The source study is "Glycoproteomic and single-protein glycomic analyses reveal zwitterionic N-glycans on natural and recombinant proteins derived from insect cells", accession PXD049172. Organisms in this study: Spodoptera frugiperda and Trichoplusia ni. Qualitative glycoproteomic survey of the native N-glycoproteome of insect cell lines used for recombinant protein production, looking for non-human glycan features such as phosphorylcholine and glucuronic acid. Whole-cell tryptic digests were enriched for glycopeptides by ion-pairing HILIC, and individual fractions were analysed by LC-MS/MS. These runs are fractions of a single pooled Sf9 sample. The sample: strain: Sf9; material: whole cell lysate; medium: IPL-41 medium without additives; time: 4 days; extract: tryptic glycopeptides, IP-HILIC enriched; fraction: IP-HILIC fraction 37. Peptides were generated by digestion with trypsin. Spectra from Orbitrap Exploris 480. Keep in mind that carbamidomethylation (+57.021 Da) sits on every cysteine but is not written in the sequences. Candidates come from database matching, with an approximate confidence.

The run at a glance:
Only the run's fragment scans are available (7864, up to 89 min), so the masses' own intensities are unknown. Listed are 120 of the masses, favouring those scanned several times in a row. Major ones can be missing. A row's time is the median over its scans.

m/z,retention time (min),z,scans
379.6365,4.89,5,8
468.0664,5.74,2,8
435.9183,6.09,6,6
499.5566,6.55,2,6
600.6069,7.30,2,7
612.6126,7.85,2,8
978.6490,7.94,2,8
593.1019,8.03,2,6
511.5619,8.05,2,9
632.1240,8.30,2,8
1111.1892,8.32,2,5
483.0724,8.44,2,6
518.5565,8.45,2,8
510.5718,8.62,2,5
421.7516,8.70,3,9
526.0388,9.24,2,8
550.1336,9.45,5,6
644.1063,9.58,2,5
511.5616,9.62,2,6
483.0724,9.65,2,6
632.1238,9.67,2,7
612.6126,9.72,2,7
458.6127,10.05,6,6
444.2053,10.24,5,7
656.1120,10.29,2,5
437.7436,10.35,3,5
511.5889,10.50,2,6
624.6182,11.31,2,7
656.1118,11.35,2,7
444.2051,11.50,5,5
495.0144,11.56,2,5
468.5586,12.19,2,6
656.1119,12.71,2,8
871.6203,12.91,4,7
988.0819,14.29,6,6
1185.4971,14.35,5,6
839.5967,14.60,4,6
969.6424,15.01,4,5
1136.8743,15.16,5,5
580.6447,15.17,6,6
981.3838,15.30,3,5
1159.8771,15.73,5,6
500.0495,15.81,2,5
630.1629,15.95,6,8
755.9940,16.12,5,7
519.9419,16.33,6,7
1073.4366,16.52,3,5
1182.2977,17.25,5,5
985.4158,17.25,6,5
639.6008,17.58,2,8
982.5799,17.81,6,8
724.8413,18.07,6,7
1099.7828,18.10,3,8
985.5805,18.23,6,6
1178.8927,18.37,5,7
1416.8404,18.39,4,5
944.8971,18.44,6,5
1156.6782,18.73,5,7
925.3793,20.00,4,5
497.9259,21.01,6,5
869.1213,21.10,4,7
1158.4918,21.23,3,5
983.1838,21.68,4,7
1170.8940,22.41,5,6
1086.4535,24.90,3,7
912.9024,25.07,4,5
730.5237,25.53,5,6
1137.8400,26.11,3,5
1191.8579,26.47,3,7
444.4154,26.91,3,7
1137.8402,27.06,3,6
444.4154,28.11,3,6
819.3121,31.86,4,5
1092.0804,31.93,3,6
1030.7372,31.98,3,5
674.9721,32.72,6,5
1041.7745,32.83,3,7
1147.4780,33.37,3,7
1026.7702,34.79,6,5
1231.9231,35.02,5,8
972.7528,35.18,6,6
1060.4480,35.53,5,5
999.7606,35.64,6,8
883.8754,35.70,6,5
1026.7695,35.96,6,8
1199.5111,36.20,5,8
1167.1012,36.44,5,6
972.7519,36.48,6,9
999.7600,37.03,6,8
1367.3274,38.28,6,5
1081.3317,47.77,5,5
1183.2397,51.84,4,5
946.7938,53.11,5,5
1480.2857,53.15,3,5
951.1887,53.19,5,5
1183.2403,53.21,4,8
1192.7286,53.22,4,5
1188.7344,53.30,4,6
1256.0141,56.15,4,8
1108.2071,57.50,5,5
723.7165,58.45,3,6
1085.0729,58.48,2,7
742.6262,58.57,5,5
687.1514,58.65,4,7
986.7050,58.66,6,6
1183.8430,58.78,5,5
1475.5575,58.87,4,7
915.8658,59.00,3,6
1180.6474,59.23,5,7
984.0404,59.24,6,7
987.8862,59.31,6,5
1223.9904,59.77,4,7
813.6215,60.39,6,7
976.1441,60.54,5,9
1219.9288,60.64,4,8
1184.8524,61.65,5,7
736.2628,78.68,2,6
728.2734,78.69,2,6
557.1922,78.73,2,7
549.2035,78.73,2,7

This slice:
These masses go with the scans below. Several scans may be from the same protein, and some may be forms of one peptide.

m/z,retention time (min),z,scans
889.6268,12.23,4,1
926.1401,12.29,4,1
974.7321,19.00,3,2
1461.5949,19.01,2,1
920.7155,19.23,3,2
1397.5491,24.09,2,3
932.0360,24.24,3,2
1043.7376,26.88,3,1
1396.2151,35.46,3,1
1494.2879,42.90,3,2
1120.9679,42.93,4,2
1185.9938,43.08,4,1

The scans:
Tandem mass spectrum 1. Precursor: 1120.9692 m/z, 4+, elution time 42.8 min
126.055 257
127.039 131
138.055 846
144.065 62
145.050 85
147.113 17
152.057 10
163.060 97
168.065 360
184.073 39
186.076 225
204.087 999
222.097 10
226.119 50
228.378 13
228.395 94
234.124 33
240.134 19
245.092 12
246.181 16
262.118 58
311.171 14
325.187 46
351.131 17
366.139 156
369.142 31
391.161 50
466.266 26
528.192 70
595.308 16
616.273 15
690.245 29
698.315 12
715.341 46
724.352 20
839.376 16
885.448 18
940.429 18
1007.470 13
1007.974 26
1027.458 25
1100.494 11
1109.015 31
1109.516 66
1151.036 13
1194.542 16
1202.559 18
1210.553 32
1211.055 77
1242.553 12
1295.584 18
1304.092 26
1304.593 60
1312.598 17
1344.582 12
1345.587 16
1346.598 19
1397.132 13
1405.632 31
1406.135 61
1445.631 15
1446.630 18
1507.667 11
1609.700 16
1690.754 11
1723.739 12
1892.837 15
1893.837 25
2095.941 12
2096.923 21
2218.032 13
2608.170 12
Peak annotations:
* 147.113 = y1 +K
* 246.181 = y2 +V
* 466.266 = y4 +GY
* 595.308 = y5 +E
* 724.352 = y6 +E
* 839.376 = y7 +D
* 940.429 = y8 +T
* 1027.458 = y9 +S
* 1242.553 = y11 +TN
* 1007.470 = y18++
* 262.118 = b2 +NF
* 391.161 = b3 +E
* 616.273 = b5 +PQ
* 715.341 = b6 +V
* 885.448 = b8 +GL
* 245.092 = b2-NH3
* 698.315 = b6-NH3
* 234.124 = a2
* 138.055 = HexNAc fragment oxonium
* 144.065 = HexNAc fragment oxonium
* 168.065 = HexNAc-2H2O oxonium
* 186.076 = HexNAc-H2O oxonium
* 204.087 = HexNAc oxonium
* 366.139 = HexHexNAc oxonium
* 528.192 = Hex2HexNAc oxonium
* 1202.559 = Y0++
* 1304.092 = Y1++
* 226.119 = int(PQ)
* 325.187 = int(PQV)
* 1007.974 = y18++ isotope
* 1304.593 = Y1++ isotope
Best hit: NFEPQVGLNYTNSTDEEGYVK plus an N-glycan near 2077 Da; its composition is open
Chance of being right: 90%
Could also be: none found

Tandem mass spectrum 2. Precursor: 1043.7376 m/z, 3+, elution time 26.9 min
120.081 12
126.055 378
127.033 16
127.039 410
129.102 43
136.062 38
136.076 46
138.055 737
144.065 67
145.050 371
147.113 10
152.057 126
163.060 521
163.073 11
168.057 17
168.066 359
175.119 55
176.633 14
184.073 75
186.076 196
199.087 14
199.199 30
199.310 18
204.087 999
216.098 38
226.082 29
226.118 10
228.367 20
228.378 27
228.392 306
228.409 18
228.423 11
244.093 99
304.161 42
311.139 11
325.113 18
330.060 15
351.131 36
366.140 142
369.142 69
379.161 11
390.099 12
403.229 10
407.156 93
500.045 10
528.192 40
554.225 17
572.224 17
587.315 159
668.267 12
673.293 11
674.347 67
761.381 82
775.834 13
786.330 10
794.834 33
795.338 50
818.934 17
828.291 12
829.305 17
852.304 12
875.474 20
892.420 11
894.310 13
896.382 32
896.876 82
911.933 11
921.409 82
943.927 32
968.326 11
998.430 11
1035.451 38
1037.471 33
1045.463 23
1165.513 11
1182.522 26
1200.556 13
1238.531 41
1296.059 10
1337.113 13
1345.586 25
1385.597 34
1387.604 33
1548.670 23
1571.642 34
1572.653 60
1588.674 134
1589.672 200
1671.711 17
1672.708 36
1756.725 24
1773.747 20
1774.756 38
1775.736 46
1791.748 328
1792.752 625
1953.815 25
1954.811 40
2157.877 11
Peak annotations:
* 175.119 = y1 +R
* 304.161 = y2 +E
* 403.229 = y3 +V
* 587.315 = y5 +PS
* 674.347 = y6 +S
* 761.381 = y7 +S
* 921.409 = y8 +C
* 1035.451 = y9 +N
* 1182.522 = y10 +F
* 1345.586 = y11 +Y
* 673.293 = y11++
* 244.093 = b2 +NE
* 407.156 = b3 +Y
* 554.225 = b4 +F
* 668.267 = b5 +N
* 828.291 = b6 +C
* 226.082 = b2-H2O
* 216.098 = a2
* 379.161 = a3
* 138.055 = HexNAc fragment oxonium
* 144.065 = HexNAc fragment oxonium
* 168.066 = HexNAc-2H2O oxonium
* 186.076 = HexNAc-H2O oxonium
* 204.087 = HexNAc oxonium
* 366.140 = HexHexNAc oxonium
* 528.192 = Hex2HexNAc oxonium
* 794.834 = Y0++
* 896.382 = Y1++
* 1588.674 = Y0
* 1791.748 = Y1
* 311.139 = int(YF)
* 120.081 = F immonium
* 136.076 = Y immonium
* 795.338 = Y0++ isotope
* 1589.672 = Y0 isotope
* 1792.752 = Y1 isotope
Best hit: NEYFN[Glycan:HexNAc2Hex7]CSSPSVER
Chance of being right: 90%
Could also be: none found

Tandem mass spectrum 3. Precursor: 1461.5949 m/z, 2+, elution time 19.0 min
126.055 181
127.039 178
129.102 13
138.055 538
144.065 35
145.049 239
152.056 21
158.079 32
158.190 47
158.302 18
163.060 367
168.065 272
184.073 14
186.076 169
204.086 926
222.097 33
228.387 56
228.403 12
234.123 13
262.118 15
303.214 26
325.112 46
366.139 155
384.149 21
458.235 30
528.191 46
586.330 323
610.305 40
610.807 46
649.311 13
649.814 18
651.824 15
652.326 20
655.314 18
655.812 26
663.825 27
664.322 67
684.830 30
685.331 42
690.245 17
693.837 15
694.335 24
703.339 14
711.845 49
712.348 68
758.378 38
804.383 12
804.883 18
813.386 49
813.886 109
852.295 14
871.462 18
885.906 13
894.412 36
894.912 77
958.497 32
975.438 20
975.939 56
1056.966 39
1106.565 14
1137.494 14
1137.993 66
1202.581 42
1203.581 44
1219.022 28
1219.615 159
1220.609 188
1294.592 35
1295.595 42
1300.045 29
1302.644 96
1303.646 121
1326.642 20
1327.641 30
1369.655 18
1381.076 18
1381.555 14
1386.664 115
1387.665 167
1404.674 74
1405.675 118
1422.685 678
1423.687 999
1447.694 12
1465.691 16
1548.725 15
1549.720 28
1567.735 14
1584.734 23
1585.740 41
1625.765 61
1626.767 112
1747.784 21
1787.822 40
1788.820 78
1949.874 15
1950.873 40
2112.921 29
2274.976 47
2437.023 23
Peak annotations:
* 303.214 = y2 +RK
* 586.330 = y5 +GPE
* 758.378 = y7 +GD
* 871.462 = y8 +I
* 958.497 = y9 +S
* 262.118 = b2 +NF
* 129.102 = y1-H2O
* 234.123 = a2
* 138.055 = HexNAc fragment oxonium
* 144.065 = HexNAc fragment oxonium
* 168.065 = HexNAc-2H2O oxonium
* 186.076 = HexNAc-H2O oxonium
* 204.086 = HexNAc oxonium
* 366.139 = HexHexNAc oxonium
* 528.191 = Hex2HexNAc oxonium
* 610.305 = Y0++
* 711.845 = Y1++
* 813.386 = Y2++
* 894.412 = Y3++
* 975.438 = Y4++
* 1219.615 = Y0
* 1422.685 = Y1
* 1625.765 = Y2
* 1787.822 = Y3
* 1949.874 = Y4
* 610.807 = Y0++ isotope
* 712.348 = Y1++ isotope
* 894.912 = Y3++ isotope
* 1220.609 = Y0 isotope
* 1423.687 = Y1 isotope
* 1626.767 = Y2 isotope
* 1788.820 = Y3 isotope
Best hit: N[Glycan:HexNAc2Hex8]FSIGDGPERK
Chance of being right: 90%
Could also be: none found

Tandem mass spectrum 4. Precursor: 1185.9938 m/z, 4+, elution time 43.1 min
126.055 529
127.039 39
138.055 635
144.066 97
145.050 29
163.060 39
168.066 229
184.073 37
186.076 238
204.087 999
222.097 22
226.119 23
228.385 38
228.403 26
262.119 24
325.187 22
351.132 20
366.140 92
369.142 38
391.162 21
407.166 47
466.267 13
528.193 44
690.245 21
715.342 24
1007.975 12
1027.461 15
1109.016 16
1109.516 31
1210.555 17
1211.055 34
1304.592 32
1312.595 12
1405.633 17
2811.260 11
Peak annotations: nothing assigned
Best hit: unknown

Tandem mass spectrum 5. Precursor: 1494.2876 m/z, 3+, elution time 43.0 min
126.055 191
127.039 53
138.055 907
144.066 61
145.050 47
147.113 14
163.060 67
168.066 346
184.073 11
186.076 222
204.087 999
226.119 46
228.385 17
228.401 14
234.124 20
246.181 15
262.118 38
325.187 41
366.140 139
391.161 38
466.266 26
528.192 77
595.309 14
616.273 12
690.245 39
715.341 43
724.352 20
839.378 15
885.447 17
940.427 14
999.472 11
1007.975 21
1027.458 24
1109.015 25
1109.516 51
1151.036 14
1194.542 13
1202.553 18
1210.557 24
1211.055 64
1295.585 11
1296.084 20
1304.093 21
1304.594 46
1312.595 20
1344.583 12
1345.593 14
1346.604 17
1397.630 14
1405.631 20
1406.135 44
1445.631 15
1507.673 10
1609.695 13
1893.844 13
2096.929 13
Peak annotations:
* 147.113 = y1 +K
* 246.181 = y2 +V
* 466.266 = y4 +GY
* 595.309 = y5 +E
* 724.352 = y6 +E
* 839.378 = y7 +D
* 940.427 = y8 +T
* 1027.458 = y9 +S
* 262.118 = b2 +NF
* 391.161 = b3 +E
* 616.273 = b5 +PQ
* 715.341 = b6 +V
* 885.447 = b8 +GL
* 234.124 = a2
* 138.055 = HexNAc fragment oxonium
* 144.066 = HexNAc fragment oxonium
* 168.066 = HexNAc-2H2O oxonium
* 186.076 = HexNAc-H2O oxonium
* 204.087 = HexNAc oxonium
* 366.140 = HexHexNAc oxonium
* 528.192 = Hex2HexNAc oxonium
* 1202.553 = Y0++
* 1304.093 = Y1++
* 226.119 = int(PQ)
* 325.187 = int(PQV)
* 1304.594 = Y1++ isotope
Best hit: NFEPQVGLNYTNSTDEEGYVK plus an N-glycan near 2077 Da; its composition is open
Chance of being right: 90%
Could also be: none found

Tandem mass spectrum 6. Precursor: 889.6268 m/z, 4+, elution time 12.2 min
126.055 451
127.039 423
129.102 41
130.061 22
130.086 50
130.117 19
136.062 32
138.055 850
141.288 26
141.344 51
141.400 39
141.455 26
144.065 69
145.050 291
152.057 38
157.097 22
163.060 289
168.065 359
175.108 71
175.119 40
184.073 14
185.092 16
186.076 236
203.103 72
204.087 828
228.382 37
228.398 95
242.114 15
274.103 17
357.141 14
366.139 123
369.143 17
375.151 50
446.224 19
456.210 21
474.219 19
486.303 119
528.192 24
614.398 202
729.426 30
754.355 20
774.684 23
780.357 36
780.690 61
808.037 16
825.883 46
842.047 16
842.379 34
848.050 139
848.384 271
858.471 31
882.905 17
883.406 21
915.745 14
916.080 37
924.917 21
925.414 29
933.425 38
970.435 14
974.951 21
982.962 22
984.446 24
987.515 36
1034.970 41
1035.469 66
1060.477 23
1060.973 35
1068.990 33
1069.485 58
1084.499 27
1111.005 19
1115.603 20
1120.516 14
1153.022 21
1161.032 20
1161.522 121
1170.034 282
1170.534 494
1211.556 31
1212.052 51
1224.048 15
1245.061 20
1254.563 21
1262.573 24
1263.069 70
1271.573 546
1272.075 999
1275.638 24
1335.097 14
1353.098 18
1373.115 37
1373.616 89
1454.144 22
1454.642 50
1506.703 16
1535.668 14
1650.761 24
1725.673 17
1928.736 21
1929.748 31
Peak annotations:
* 175.119 = y1 +R
* 486.303 = y4 +PIT
* 614.398 = y5 +K
* 729.426 = y6 +D
* 858.471 = y7 +E
* 987.515 = y8 +E
* 1115.603 = y9 +K
* 1275.638 = y10 +C
* 1506.703 = y12 +CA
* 1650.761 = y14 +GS
* 825.883 = y14++
* 882.905 = y15++ +N
* 933.425 = y16++ +T
* 982.962 = y17++ +V
* 1068.990 = y19++ +GD
* 203.103 = b2 +TT
* 375.151 = b4 +GD
* 474.219 = b5 +V
* 1725.673 = b16
* 924.917 = y16-NH3++
* 1060.477 = y19-NH3++
* 1111.005 = y20-NH3++
* 185.092 = b2-H2O
* 242.114 = b3-H2O
* 357.141 = b4-H2O
* 456.210 = b5-H2O
* 175.108 = a2
* 446.224 = a5
* 138.055 = HexNAc fragment oxonium
* 144.065 = HexNAc fragment oxonium
* 168.065 = HexNAc-2H2O oxonium
* 186.076 = HexNAc-H2O oxonium
* 204.087 = HexNAc oxonium
* 366.139 = HexHexNAc oxonium
* 528.192 = Hex2HexNAc oxonium
* 780.357 = Y0+++
* 848.050 = Y1+++
* 915.745 = Y2+++
* 1170.034 = Y0++
* 1271.573 = Y1++
* 1373.115 = Y2++
* 1454.144 = Y3++
* 274.103 = int(TGD)
* 780.690 = Y0+++ isotope
* 848.384 = Y1+++ isotope
* 883.406 = y15++ isotope
* 916.080 = Y2+++ isotope
* 925.414 = y16-NH3++ isotope
* 1060.973 = y19-NH3++ isotope
* 1069.485 = y19++ isotope
* 1170.534 = Y0++ isotope
* 1272.075 = Y1++ isotope
* 1373.616 = Y2++ isotope
* 1454.642 = Y3++ isotope
Best hit: TTGDVTN[Glycan:HexNAc2Hex5]GSCACKEEDKPITR
Chance of being right: 90%
Could also be: none found

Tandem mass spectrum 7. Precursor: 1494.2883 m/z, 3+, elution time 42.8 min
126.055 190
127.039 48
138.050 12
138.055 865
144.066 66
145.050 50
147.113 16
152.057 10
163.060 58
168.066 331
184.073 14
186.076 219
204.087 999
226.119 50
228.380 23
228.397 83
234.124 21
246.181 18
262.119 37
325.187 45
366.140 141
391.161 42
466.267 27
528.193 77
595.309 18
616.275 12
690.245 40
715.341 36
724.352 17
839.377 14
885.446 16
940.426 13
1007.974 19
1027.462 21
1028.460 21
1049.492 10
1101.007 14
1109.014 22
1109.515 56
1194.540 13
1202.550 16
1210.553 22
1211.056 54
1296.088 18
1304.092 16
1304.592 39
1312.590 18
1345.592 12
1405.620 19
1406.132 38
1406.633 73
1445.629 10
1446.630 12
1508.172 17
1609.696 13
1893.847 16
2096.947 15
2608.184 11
Peak annotations:
* 147.113 = y1 +K
* 246.181 = y2 +V
* 466.267 = y4 +GY
* 595.309 = y5 +E
* 724.352 = y6 +E
* 839.377 = y7 +D
* 940.426 = y8 +T
* 1027.462 = y9 +S
* 1405.620 = y12 +YTN
* 262.119 = b2 +NF
* 391.161 = b3 +E
* 616.275 = b5 +PQ
* 715.341 = b6 +V
* 885.446 = b8 +GL
* 234.124 = a2
* 138.055 = HexNAc fragment oxonium
* 144.066 = HexNAc fragment oxonium
* 168.066 = HexNAc-2H2O oxonium
* 186.076 = HexNAc-H2O oxonium
* 204.087 = HexNAc oxonium
* 366.140 = HexHexNAc oxonium
* 528.193 = Hex2HexNAc oxonium
* 1202.550 = Y0++
* 1304.092 = Y1++
* 226.119 = int(PQ)
* 325.187 = int(PQV)
* 1028.460 = y9 isotope
* 1304.592 = Y1++ isotope
Best hit: NFEPQVGLNYTNSTDEEGYVK carrying about 2077 Da of N-glycan of unsettled composition
Chance of being right: 90%
Could also be: none found

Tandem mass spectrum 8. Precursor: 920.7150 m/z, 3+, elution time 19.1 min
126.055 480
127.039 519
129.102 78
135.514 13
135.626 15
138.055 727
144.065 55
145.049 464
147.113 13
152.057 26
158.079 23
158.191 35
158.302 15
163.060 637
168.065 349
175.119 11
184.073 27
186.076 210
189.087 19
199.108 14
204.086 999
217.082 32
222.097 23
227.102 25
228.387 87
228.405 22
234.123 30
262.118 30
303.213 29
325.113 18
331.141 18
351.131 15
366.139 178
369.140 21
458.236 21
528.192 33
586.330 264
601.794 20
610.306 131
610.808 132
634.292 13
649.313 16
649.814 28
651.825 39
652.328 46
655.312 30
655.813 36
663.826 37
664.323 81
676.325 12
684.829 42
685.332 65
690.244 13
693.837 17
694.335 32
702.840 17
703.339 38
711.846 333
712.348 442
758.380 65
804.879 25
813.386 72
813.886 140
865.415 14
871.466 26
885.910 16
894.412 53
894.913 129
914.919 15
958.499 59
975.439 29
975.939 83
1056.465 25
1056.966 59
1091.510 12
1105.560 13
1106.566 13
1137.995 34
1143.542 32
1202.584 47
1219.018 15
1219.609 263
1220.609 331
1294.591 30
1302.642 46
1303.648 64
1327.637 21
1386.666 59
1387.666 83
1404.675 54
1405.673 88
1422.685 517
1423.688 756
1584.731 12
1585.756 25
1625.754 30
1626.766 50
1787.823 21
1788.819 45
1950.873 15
Peak annotations:
* 147.113 = y1 +K
* 303.213 = y2 +R
* 586.330 = y5 +GPE
* 758.380 = y7 +GD
* 871.466 = y8 +I
* 958.499 = y9 +S
* 1105.560 = y10 +F
* 262.118 = b2 +NF
* 634.292 = b6
* 129.102 = y1-H2O
* 331.141 = b3-H2O
* 1056.465 = b10-NH3
* 234.123 = a2
* 138.055 = HexNAc fragment oxonium
* 144.065 = HexNAc fragment oxonium
* 168.065 = HexNAc-2H2O oxonium
* 186.076 = HexNAc-H2O oxonium
* 204.086 = HexNAc oxonium
* 366.139 = HexHexNAc oxonium
* 528.192 = Hex2HexNAc oxonium
* 610.306 = Y0++
* 711.846 = Y1++
* 813.386 = Y2++
* 894.412 = Y3++
* 975.439 = Y4++
* 1219.609 = Y0
* 1422.685 = Y1
* 1625.754 = Y2
* 1787.823 = Y3
* 199.108 = int(PE-CO)
* 227.102 = int(PE)
* 610.808 = Y0++ isotope
* 712.348 = Y1++ isotope
* 813.886 = Y2++ isotope
* 1106.566 = y10 isotope
* 1220.609 = Y0 isotope
* 1423.688 = Y1 isotope
* 1626.766 = Y2 isotope
Best hit: N[Glycan:HexNAc2Hex7]FSIGDGPERK
Chance of being right: 90%
Could also be: none found

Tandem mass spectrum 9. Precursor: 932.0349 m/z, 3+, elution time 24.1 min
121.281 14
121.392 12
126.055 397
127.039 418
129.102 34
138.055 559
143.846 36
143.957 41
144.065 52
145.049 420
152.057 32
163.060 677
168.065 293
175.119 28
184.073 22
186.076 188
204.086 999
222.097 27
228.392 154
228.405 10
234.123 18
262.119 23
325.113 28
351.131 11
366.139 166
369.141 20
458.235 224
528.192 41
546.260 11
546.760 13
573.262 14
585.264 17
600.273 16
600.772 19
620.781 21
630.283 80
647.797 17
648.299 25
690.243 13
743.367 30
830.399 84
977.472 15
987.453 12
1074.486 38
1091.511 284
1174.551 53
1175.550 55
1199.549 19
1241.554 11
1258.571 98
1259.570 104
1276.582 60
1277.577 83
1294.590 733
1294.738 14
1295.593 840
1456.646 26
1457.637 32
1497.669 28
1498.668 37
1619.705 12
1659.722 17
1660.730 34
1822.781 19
Peak annotations:
* 175.119 = y1 +R
* 458.235 = y4 +GPE
* 573.262 = y5 +D
* 630.283 = y6 +G
* 743.367 = y7 +I
* 830.399 = y8 +S
* 977.472 = y9 +F
* 262.119 = b2 +NF
* 234.123 = a2
* 138.055 = HexNAc fragment oxonium
* 144.065 = HexNAc fragment oxonium
* 168.065 = HexNAc-2H2O oxonium
* 186.076 = HexNAc-H2O oxonium
* 204.086 = HexNAc oxonium
* 366.139 = HexHexNAc oxonium
* 528.192 = Hex2HexNAc oxonium
* 546.260 = Y0++
* 647.797 = Y1++
* 1091.511 = Y0
* 1294.590 = Y1
* 1497.669 = Y2
* 1659.722 = Y3
* 546.760 = Y0++ isotope
* 648.299 = Y1++ isotope
* 1295.593 = Y1 isotope
* 1498.668 = Y2 isotope
* 1660.730 = Y3 isotope
Best hit: N[Glycan:HexNAc2Hex8]FSIGDGPER
Chance of being right: 90%
Could also be: none found

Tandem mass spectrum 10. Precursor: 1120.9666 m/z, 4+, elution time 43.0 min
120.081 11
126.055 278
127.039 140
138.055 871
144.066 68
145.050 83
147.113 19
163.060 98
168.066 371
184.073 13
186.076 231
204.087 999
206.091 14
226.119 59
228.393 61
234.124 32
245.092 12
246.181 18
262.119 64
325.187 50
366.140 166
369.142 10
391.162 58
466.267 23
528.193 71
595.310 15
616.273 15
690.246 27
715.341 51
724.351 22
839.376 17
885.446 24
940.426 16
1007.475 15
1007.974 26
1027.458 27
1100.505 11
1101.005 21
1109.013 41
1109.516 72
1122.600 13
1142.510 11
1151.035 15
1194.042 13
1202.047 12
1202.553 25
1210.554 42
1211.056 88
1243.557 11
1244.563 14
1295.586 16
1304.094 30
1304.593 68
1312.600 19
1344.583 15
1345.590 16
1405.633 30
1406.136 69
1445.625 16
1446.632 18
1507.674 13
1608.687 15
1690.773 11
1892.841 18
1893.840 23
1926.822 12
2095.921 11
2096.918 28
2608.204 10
Peak annotations:
* 147.113 = y1 +K
* 246.181 = y2 +V
* 466.267 = y4 +GY
* 595.310 = y5 +E
* 724.351 = y6 +E
* 839.376 = y7 +D
* 940.426 = y8 +T
* 1027.458 = y9 +S
* 1007.475 = y18++
* 262.119 = b2 +NF
* 391.162 = b3 +E
* 616.273 = b5 +PQ
* 715.341 = b6 +V
* 885.446 = b8 +GL
* 245.092 = b2-NH3
* 234.124 = a2
* 138.055 = HexNAc fragment oxonium
* 144.066 = HexNAc fragment oxonium
* 168.066 = HexNAc-2H2O oxonium
* 186.076 = HexNAc-H2O oxonium
* 204.087 = HexNAc oxonium
* 366.140 = HexHexNAc oxonium
* 528.193 = Hex2HexNAc oxonium
* 1202.553 = Y0++
* 1304.094 = Y1++
* 226.119 = int(PQ)
* 325.187 = int(PQV)
* 120.081 = F immonium
* 1007.974 = y18++ isotope
* 1304.593 = Y1++ isotope
Best hit: NFEPQVGLNYTNSTDEEGYVK carrying about 2077 Da of N-glycan of unsettled composition
Chance of being right: 90%
Could also be: none found

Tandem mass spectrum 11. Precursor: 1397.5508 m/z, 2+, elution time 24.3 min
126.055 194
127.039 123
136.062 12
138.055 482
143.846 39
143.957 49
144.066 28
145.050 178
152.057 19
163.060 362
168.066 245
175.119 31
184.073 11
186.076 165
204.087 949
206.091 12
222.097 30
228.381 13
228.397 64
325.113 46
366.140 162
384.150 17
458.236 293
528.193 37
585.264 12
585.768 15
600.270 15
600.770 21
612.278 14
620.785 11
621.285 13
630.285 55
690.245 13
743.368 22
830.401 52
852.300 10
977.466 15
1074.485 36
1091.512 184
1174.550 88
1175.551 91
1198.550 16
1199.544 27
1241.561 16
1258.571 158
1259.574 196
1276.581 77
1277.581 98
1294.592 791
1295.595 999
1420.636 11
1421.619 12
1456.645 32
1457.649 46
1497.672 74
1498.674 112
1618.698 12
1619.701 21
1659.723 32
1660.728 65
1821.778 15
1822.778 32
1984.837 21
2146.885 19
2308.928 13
Peak annotations:
* 175.119 = y1 +R
* 458.236 = y4 +GPE
* 630.285 = y6 +GD
* 743.368 = y7 +I
* 830.401 = y8 +S
* 977.466 = y9 +F
* 612.278 = y6-H2O
* 138.055 = HexNAc fragment oxonium
* 144.066 = HexNAc fragment oxonium
* 168.066 = HexNAc-2H2O oxonium
* 186.076 = HexNAc-H2O oxonium
* 204.087 = HexNAc oxonium
* 366.140 = HexHexNAc oxonium
* 528.193 = Hex2HexNAc oxonium
* 1091.512 = Y0
* 1294.592 = Y1
* 1497.672 = Y2
* 1659.723 = Y3
* 1821.778 = Y4
* 1295.595 = Y1 isotope
* 1498.674 = Y2 isotope
* 1822.778 = Y4 isotope
Best hit: N[Glycan:HexNAc2Hex8]FSIGDGPER
Chance of being right: 90%
Could also be: none found

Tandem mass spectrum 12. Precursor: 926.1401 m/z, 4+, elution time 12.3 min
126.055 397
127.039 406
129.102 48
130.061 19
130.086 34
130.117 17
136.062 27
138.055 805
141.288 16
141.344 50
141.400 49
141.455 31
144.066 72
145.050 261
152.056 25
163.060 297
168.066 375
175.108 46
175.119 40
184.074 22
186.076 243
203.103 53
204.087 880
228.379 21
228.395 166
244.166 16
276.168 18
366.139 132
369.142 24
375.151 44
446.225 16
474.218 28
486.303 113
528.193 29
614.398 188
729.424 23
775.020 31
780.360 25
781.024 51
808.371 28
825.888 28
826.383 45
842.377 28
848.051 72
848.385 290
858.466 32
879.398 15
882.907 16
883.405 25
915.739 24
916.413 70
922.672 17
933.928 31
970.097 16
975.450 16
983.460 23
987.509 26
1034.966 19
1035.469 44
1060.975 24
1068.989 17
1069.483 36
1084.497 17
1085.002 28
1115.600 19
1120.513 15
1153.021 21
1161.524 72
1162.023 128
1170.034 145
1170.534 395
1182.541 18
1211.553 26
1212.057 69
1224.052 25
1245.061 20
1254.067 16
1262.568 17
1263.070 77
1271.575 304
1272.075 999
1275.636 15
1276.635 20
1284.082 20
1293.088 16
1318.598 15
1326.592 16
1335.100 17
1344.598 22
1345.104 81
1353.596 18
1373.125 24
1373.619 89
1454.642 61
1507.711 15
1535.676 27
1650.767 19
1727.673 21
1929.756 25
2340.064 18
Peak annotations:
* 175.119 = y1 +R
* 276.168 = y2 +T
* 486.303 = y4 +PI
* 614.398 = y5 +K
* 729.424 = y6 +D
* 858.466 = y7 +E
* 987.509 = y8 +E
* 1115.600 = y9 +K
* 1275.636 = y10 +C
* 1650.767 = y14
* 825.888 = y14++
* 882.907 = y15++ +N
* 1068.989 = y19++
* 203.103 = b2 +TT
* 375.151 = b4 +GD
* 474.218 = b5 +V
* 175.108 = a2
* 446.225 = a5
* 138.055 = HexNAc fragment oxonium
* 144.066 = HexNAc fragment oxonium
* 168.066 = HexNAc-2H2O oxonium
* 186.076 = HexNAc-H2O oxonium
* 204.087 = HexNAc oxonium
* 366.139 = HexHexNAc oxonium
* 528.193 = Hex2HexNAc oxonium
* 780.360 = Y0+++
* 848.051 = Y1+++
* 915.739 = Y2+++
* 1170.034 = Y0++
* 1271.575 = Y1++
* 1344.598 = Y1+Fuc++
* 1373.125 = Y2++
* 826.383 = y14++ isotope
* 883.405 = y15++ isotope
* 1069.483 = y19++ isotope
* 1170.534 = Y0++ isotope
* 1276.635 = y10 isotope
Best hit: TTGDVTN[Glycan:HexNAc2Hex5Fuc1]GSCACKEEDKPITR
Chance of being right: 90%
Could also be: none found

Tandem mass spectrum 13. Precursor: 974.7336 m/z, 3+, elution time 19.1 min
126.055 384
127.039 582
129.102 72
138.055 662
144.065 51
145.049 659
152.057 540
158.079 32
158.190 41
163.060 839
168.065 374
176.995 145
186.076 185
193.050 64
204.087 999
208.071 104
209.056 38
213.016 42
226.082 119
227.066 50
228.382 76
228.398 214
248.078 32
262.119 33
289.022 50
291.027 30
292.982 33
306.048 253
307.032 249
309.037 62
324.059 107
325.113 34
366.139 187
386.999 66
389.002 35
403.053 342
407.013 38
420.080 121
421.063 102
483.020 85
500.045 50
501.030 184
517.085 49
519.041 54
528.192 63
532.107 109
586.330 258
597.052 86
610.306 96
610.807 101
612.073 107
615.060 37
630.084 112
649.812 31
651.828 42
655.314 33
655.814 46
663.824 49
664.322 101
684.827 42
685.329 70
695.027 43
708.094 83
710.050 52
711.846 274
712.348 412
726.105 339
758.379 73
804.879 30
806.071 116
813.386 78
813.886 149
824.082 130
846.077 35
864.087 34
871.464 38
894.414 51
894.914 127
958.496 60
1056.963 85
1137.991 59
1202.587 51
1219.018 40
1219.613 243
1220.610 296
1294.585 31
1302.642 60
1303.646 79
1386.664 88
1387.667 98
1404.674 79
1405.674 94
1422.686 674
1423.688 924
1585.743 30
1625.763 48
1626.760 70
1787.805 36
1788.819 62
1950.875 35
Peak annotations:
* 586.330 = y5
* 758.379 = y7 +GD
* 871.464 = y8 +I
* 958.496 = y9 +S
* 262.119 = b2 +NF
* 129.102 = y1-H2O
* 138.055 = HexNAc fragment oxonium
* 144.065 = HexNAc fragment oxonium
* 168.065 = HexNAc-2H2O oxonium
* 186.076 = HexNAc-H2O oxonium
* 204.087 = HexNAc oxonium
* 366.139 = HexHexNAc oxonium
* 528.192 = Hex2HexNAc oxonium
* 610.306 = Y0++
* 711.846 = Y1++
* 813.386 = Y2++
* 894.414 = Y3++
* 1219.613 = Y0
* 1422.686 = Y1
* 1625.763 = Y2
* 1787.805 = Y3
* 610.807 = Y0++ isotope
* 712.348 = Y1++ isotope
* 813.886 = Y2++ isotope
* 1220.610 = Y0 isotope
* 1423.688 = Y1 isotope
* 1626.760 = Y2 isotope
* 1788.819 = Y3 isotope
Best hit: N[Glycan:HexNAc2Hex8]FSIGDGPERK
Chance of being right: 90%
Could also be: none found

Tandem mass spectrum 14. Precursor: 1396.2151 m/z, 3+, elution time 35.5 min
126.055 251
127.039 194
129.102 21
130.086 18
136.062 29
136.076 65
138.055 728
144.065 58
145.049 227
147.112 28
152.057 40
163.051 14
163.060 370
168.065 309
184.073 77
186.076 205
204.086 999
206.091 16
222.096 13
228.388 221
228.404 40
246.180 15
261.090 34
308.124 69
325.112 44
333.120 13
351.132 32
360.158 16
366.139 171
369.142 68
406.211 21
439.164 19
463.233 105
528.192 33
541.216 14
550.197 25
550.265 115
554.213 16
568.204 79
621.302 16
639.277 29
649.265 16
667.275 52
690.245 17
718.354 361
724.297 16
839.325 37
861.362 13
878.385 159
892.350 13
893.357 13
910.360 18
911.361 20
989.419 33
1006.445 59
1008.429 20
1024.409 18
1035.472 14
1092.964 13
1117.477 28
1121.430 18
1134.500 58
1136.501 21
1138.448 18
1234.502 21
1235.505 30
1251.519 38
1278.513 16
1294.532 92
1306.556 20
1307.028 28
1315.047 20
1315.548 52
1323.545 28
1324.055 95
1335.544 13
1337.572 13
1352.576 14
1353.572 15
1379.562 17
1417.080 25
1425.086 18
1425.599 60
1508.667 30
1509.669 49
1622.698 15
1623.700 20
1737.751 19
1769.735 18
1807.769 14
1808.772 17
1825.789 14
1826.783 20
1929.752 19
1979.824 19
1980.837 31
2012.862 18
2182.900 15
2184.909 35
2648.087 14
Peak annotations:
* 147.112 = y1 +K
* 246.180 = y2 +V
* 406.211 = y3 +C
* 463.233 = y4 +G
* 550.265 = y5 +S
* 621.302 = y6 +A
* 718.354 = y7 +P
* 878.385 = y8 +C
* 1006.445 = y9 +Q
* 1134.500 = y10 +Q
* 1294.532 = y11 +C
* 1508.667 = y13 +LT
* 1622.698 = y14 +N
* 1979.824 = y18
* 308.124 = b3 +SGY
* 439.164 = b4 +M
* 568.204 = b5 +E
* 667.275 = b6 +V
* 724.297 = b7 +G
* 839.325 = b8 +D
* 910.360 = b9 +A
* 1024.409 = b10 +N
* 1138.448 = b11 +N
* 1251.519 = b12 +L
* 1352.576 = b13 +T
* 129.102 = y1-H2O
* 130.086 = y1-NH3
* 861.362 = y8-NH3
* 989.419 = y9-NH3
* 1117.477 = y10-NH3
* 550.197 = b5-H2O
* 649.265 = b6-H2O
* 892.350 = b9-H2O
* 1234.502 = b12-NH3
* 1335.544 = b13-NH3
* 639.277 = a6
* 138.055 = HexNAc fragment oxonium
* 144.065 = HexNAc fragment oxonium
* 168.065 = HexNAc-2H2O oxonium
* 186.076 = HexNAc-H2O oxonium
* 204.086 = HexNAc oxonium
* 366.139 = HexHexNAc oxonium
* 528.192 = Hex2HexNAc oxonium
* 1323.545 = Y0++
* 1425.086 = Y1++
* 261.090 = int(ME)
* 360.158 = int(MEV)
* 136.076 = Y immonium
* 893.357 = b9-H2O isotope
* 911.361 = b9 isotope
* 1235.505 = b12-NH3 isotope
* 1353.572 = b13 isotope
* 1509.669 = y13 isotope
* 1623.700 = y14 isotope
* 1980.837 = y18 isotope
Best hit: SGYMEVGDANN[Glycan:HexNAc2Hex7]LTCQQCPASGCVK
Chance of being right: 90%
Could also be: none found

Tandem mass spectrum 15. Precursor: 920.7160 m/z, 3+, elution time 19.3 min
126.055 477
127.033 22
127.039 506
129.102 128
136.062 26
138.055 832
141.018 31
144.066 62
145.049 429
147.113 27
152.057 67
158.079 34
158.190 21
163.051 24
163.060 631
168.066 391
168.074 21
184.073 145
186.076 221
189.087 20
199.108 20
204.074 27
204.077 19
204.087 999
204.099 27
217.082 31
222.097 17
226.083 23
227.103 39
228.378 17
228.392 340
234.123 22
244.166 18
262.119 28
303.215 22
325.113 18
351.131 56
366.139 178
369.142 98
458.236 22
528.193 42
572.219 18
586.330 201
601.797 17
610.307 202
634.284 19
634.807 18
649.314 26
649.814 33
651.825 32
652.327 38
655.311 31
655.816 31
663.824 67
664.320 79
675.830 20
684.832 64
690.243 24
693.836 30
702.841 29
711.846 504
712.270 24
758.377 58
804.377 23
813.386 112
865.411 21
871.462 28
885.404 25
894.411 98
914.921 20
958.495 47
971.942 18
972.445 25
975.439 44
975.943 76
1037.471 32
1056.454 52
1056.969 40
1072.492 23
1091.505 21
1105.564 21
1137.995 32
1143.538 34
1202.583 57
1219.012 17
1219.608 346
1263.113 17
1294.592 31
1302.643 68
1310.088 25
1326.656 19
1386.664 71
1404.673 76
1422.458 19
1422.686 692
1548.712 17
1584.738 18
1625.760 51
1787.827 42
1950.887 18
Peak annotations:
* 147.113 = y1 +K
* 303.215 = y2 +R
* 586.330 = y5 +GPE
* 758.377 = y7 +GD
* 871.462 = y8 +I
* 958.495 = y9 +S
* 1105.564 = y10 +F
* 262.119 = b2 +NF
* 634.284 = b6
* 129.102 = y1-H2O
* 234.123 = a2
* 138.055 = HexNAc fragment oxonium
* 144.066 = HexNAc fragment oxonium
* 168.066 = HexNAc-2H2O oxonium
* 186.076 = HexNAc-H2O oxonium
* 204.087 = HexNAc oxonium
* 366.139 = HexHexNAc oxonium
* 528.193 = Hex2HexNAc oxonium
* 610.307 = Y0++
* 711.846 = Y1++
* 813.386 = Y2++
* 894.411 = Y3++
* 975.439 = Y4++
* 1219.608 = Y0
* 1422.686 = Y1
* 1625.760 = Y2
* 1787.827 = Y3
* 199.108 = int(PE-CO)
* 227.103 = int(PE)
* 975.943 = Y4++ isotope
Best hit: N[Glycan:HexNAc2Hex7]FSIGDGPERK
Chance of being right: 90%
Could also be: none found

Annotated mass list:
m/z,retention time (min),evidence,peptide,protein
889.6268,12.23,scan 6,TTGDVTN[Glycan:HexNAc2Hex5]GSCACKEEDKPITR,Tyrosine-protein kinase receptor (A0A9R0DWM3)
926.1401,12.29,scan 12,TTGDVTN[Glycan:HexNAc2Hex5Fuc1]GSCACKEEDKPITR,Tyrosine-protein kinase receptor (A0A9R0DWM3)
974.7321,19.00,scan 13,N[Glycan:HexNAc2Hex8]FSIGDGPERK,Tyrosine-protein kinase receptor (A0A9R0DWM3)
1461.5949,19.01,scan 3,N[Glycan:HexNAc2Hex8]FSIGDGPERK,Tyrosine-protein kinase receptor (A0A9R0DWM3)
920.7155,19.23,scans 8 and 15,N[Glycan:HexNAc2Hex7]FSIGDGPERK,Tyrosine-protein kinase receptor (A0A9R0DWM3)
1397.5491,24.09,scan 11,N[Glycan:HexNAc2Hex8]FSIGDGPER,Tyrosine-protein kinase receptor (A0A9R0DWM3)
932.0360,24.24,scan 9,N[Glycan:HexNAc2Hex8]FSIGDGPER,Tyrosine-protein kinase receptor (A0A9R0DWM3)
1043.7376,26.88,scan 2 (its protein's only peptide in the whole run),NEYFN[Glycan:HexNAc2Hex7]CSSPSVER,Tetraspanin (A0A9R0D6B7) (rests on one peptide)
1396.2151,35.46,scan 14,SGYMEVGDANN[Glycan:HexNAc2Hex7]LTCQQCPASGCVK,Tyrosine-protein kinase receptor (A0A9R0DWM3)
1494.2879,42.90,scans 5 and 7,NFEPQVGLNYTNSTDEEGYVK carrying about 2077 Da of N-glycan of unsettled composition,Tyrosine-protein kinase receptor (A0A9R0DWM3)
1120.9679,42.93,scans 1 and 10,NFEPQVGLNYTNSTDEEGYVK carrying about 2077 Da of N-glycan of unsettled composition,Tyrosine-protein kinase receptor (A0A9R0DWM3)
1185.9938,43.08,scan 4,no label,-

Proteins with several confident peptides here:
- Scans 1, 3, 5, 6, 7, 8, 9, 10, 11, 12, 13, 14 and 15: 5 peptides of Tyrosine-protein kinase receptor (LOC118270523, A0A9R0DWM3). These scans cover residues 261-271, 329-352, 731-751 and 805-825 of its 1435 residues.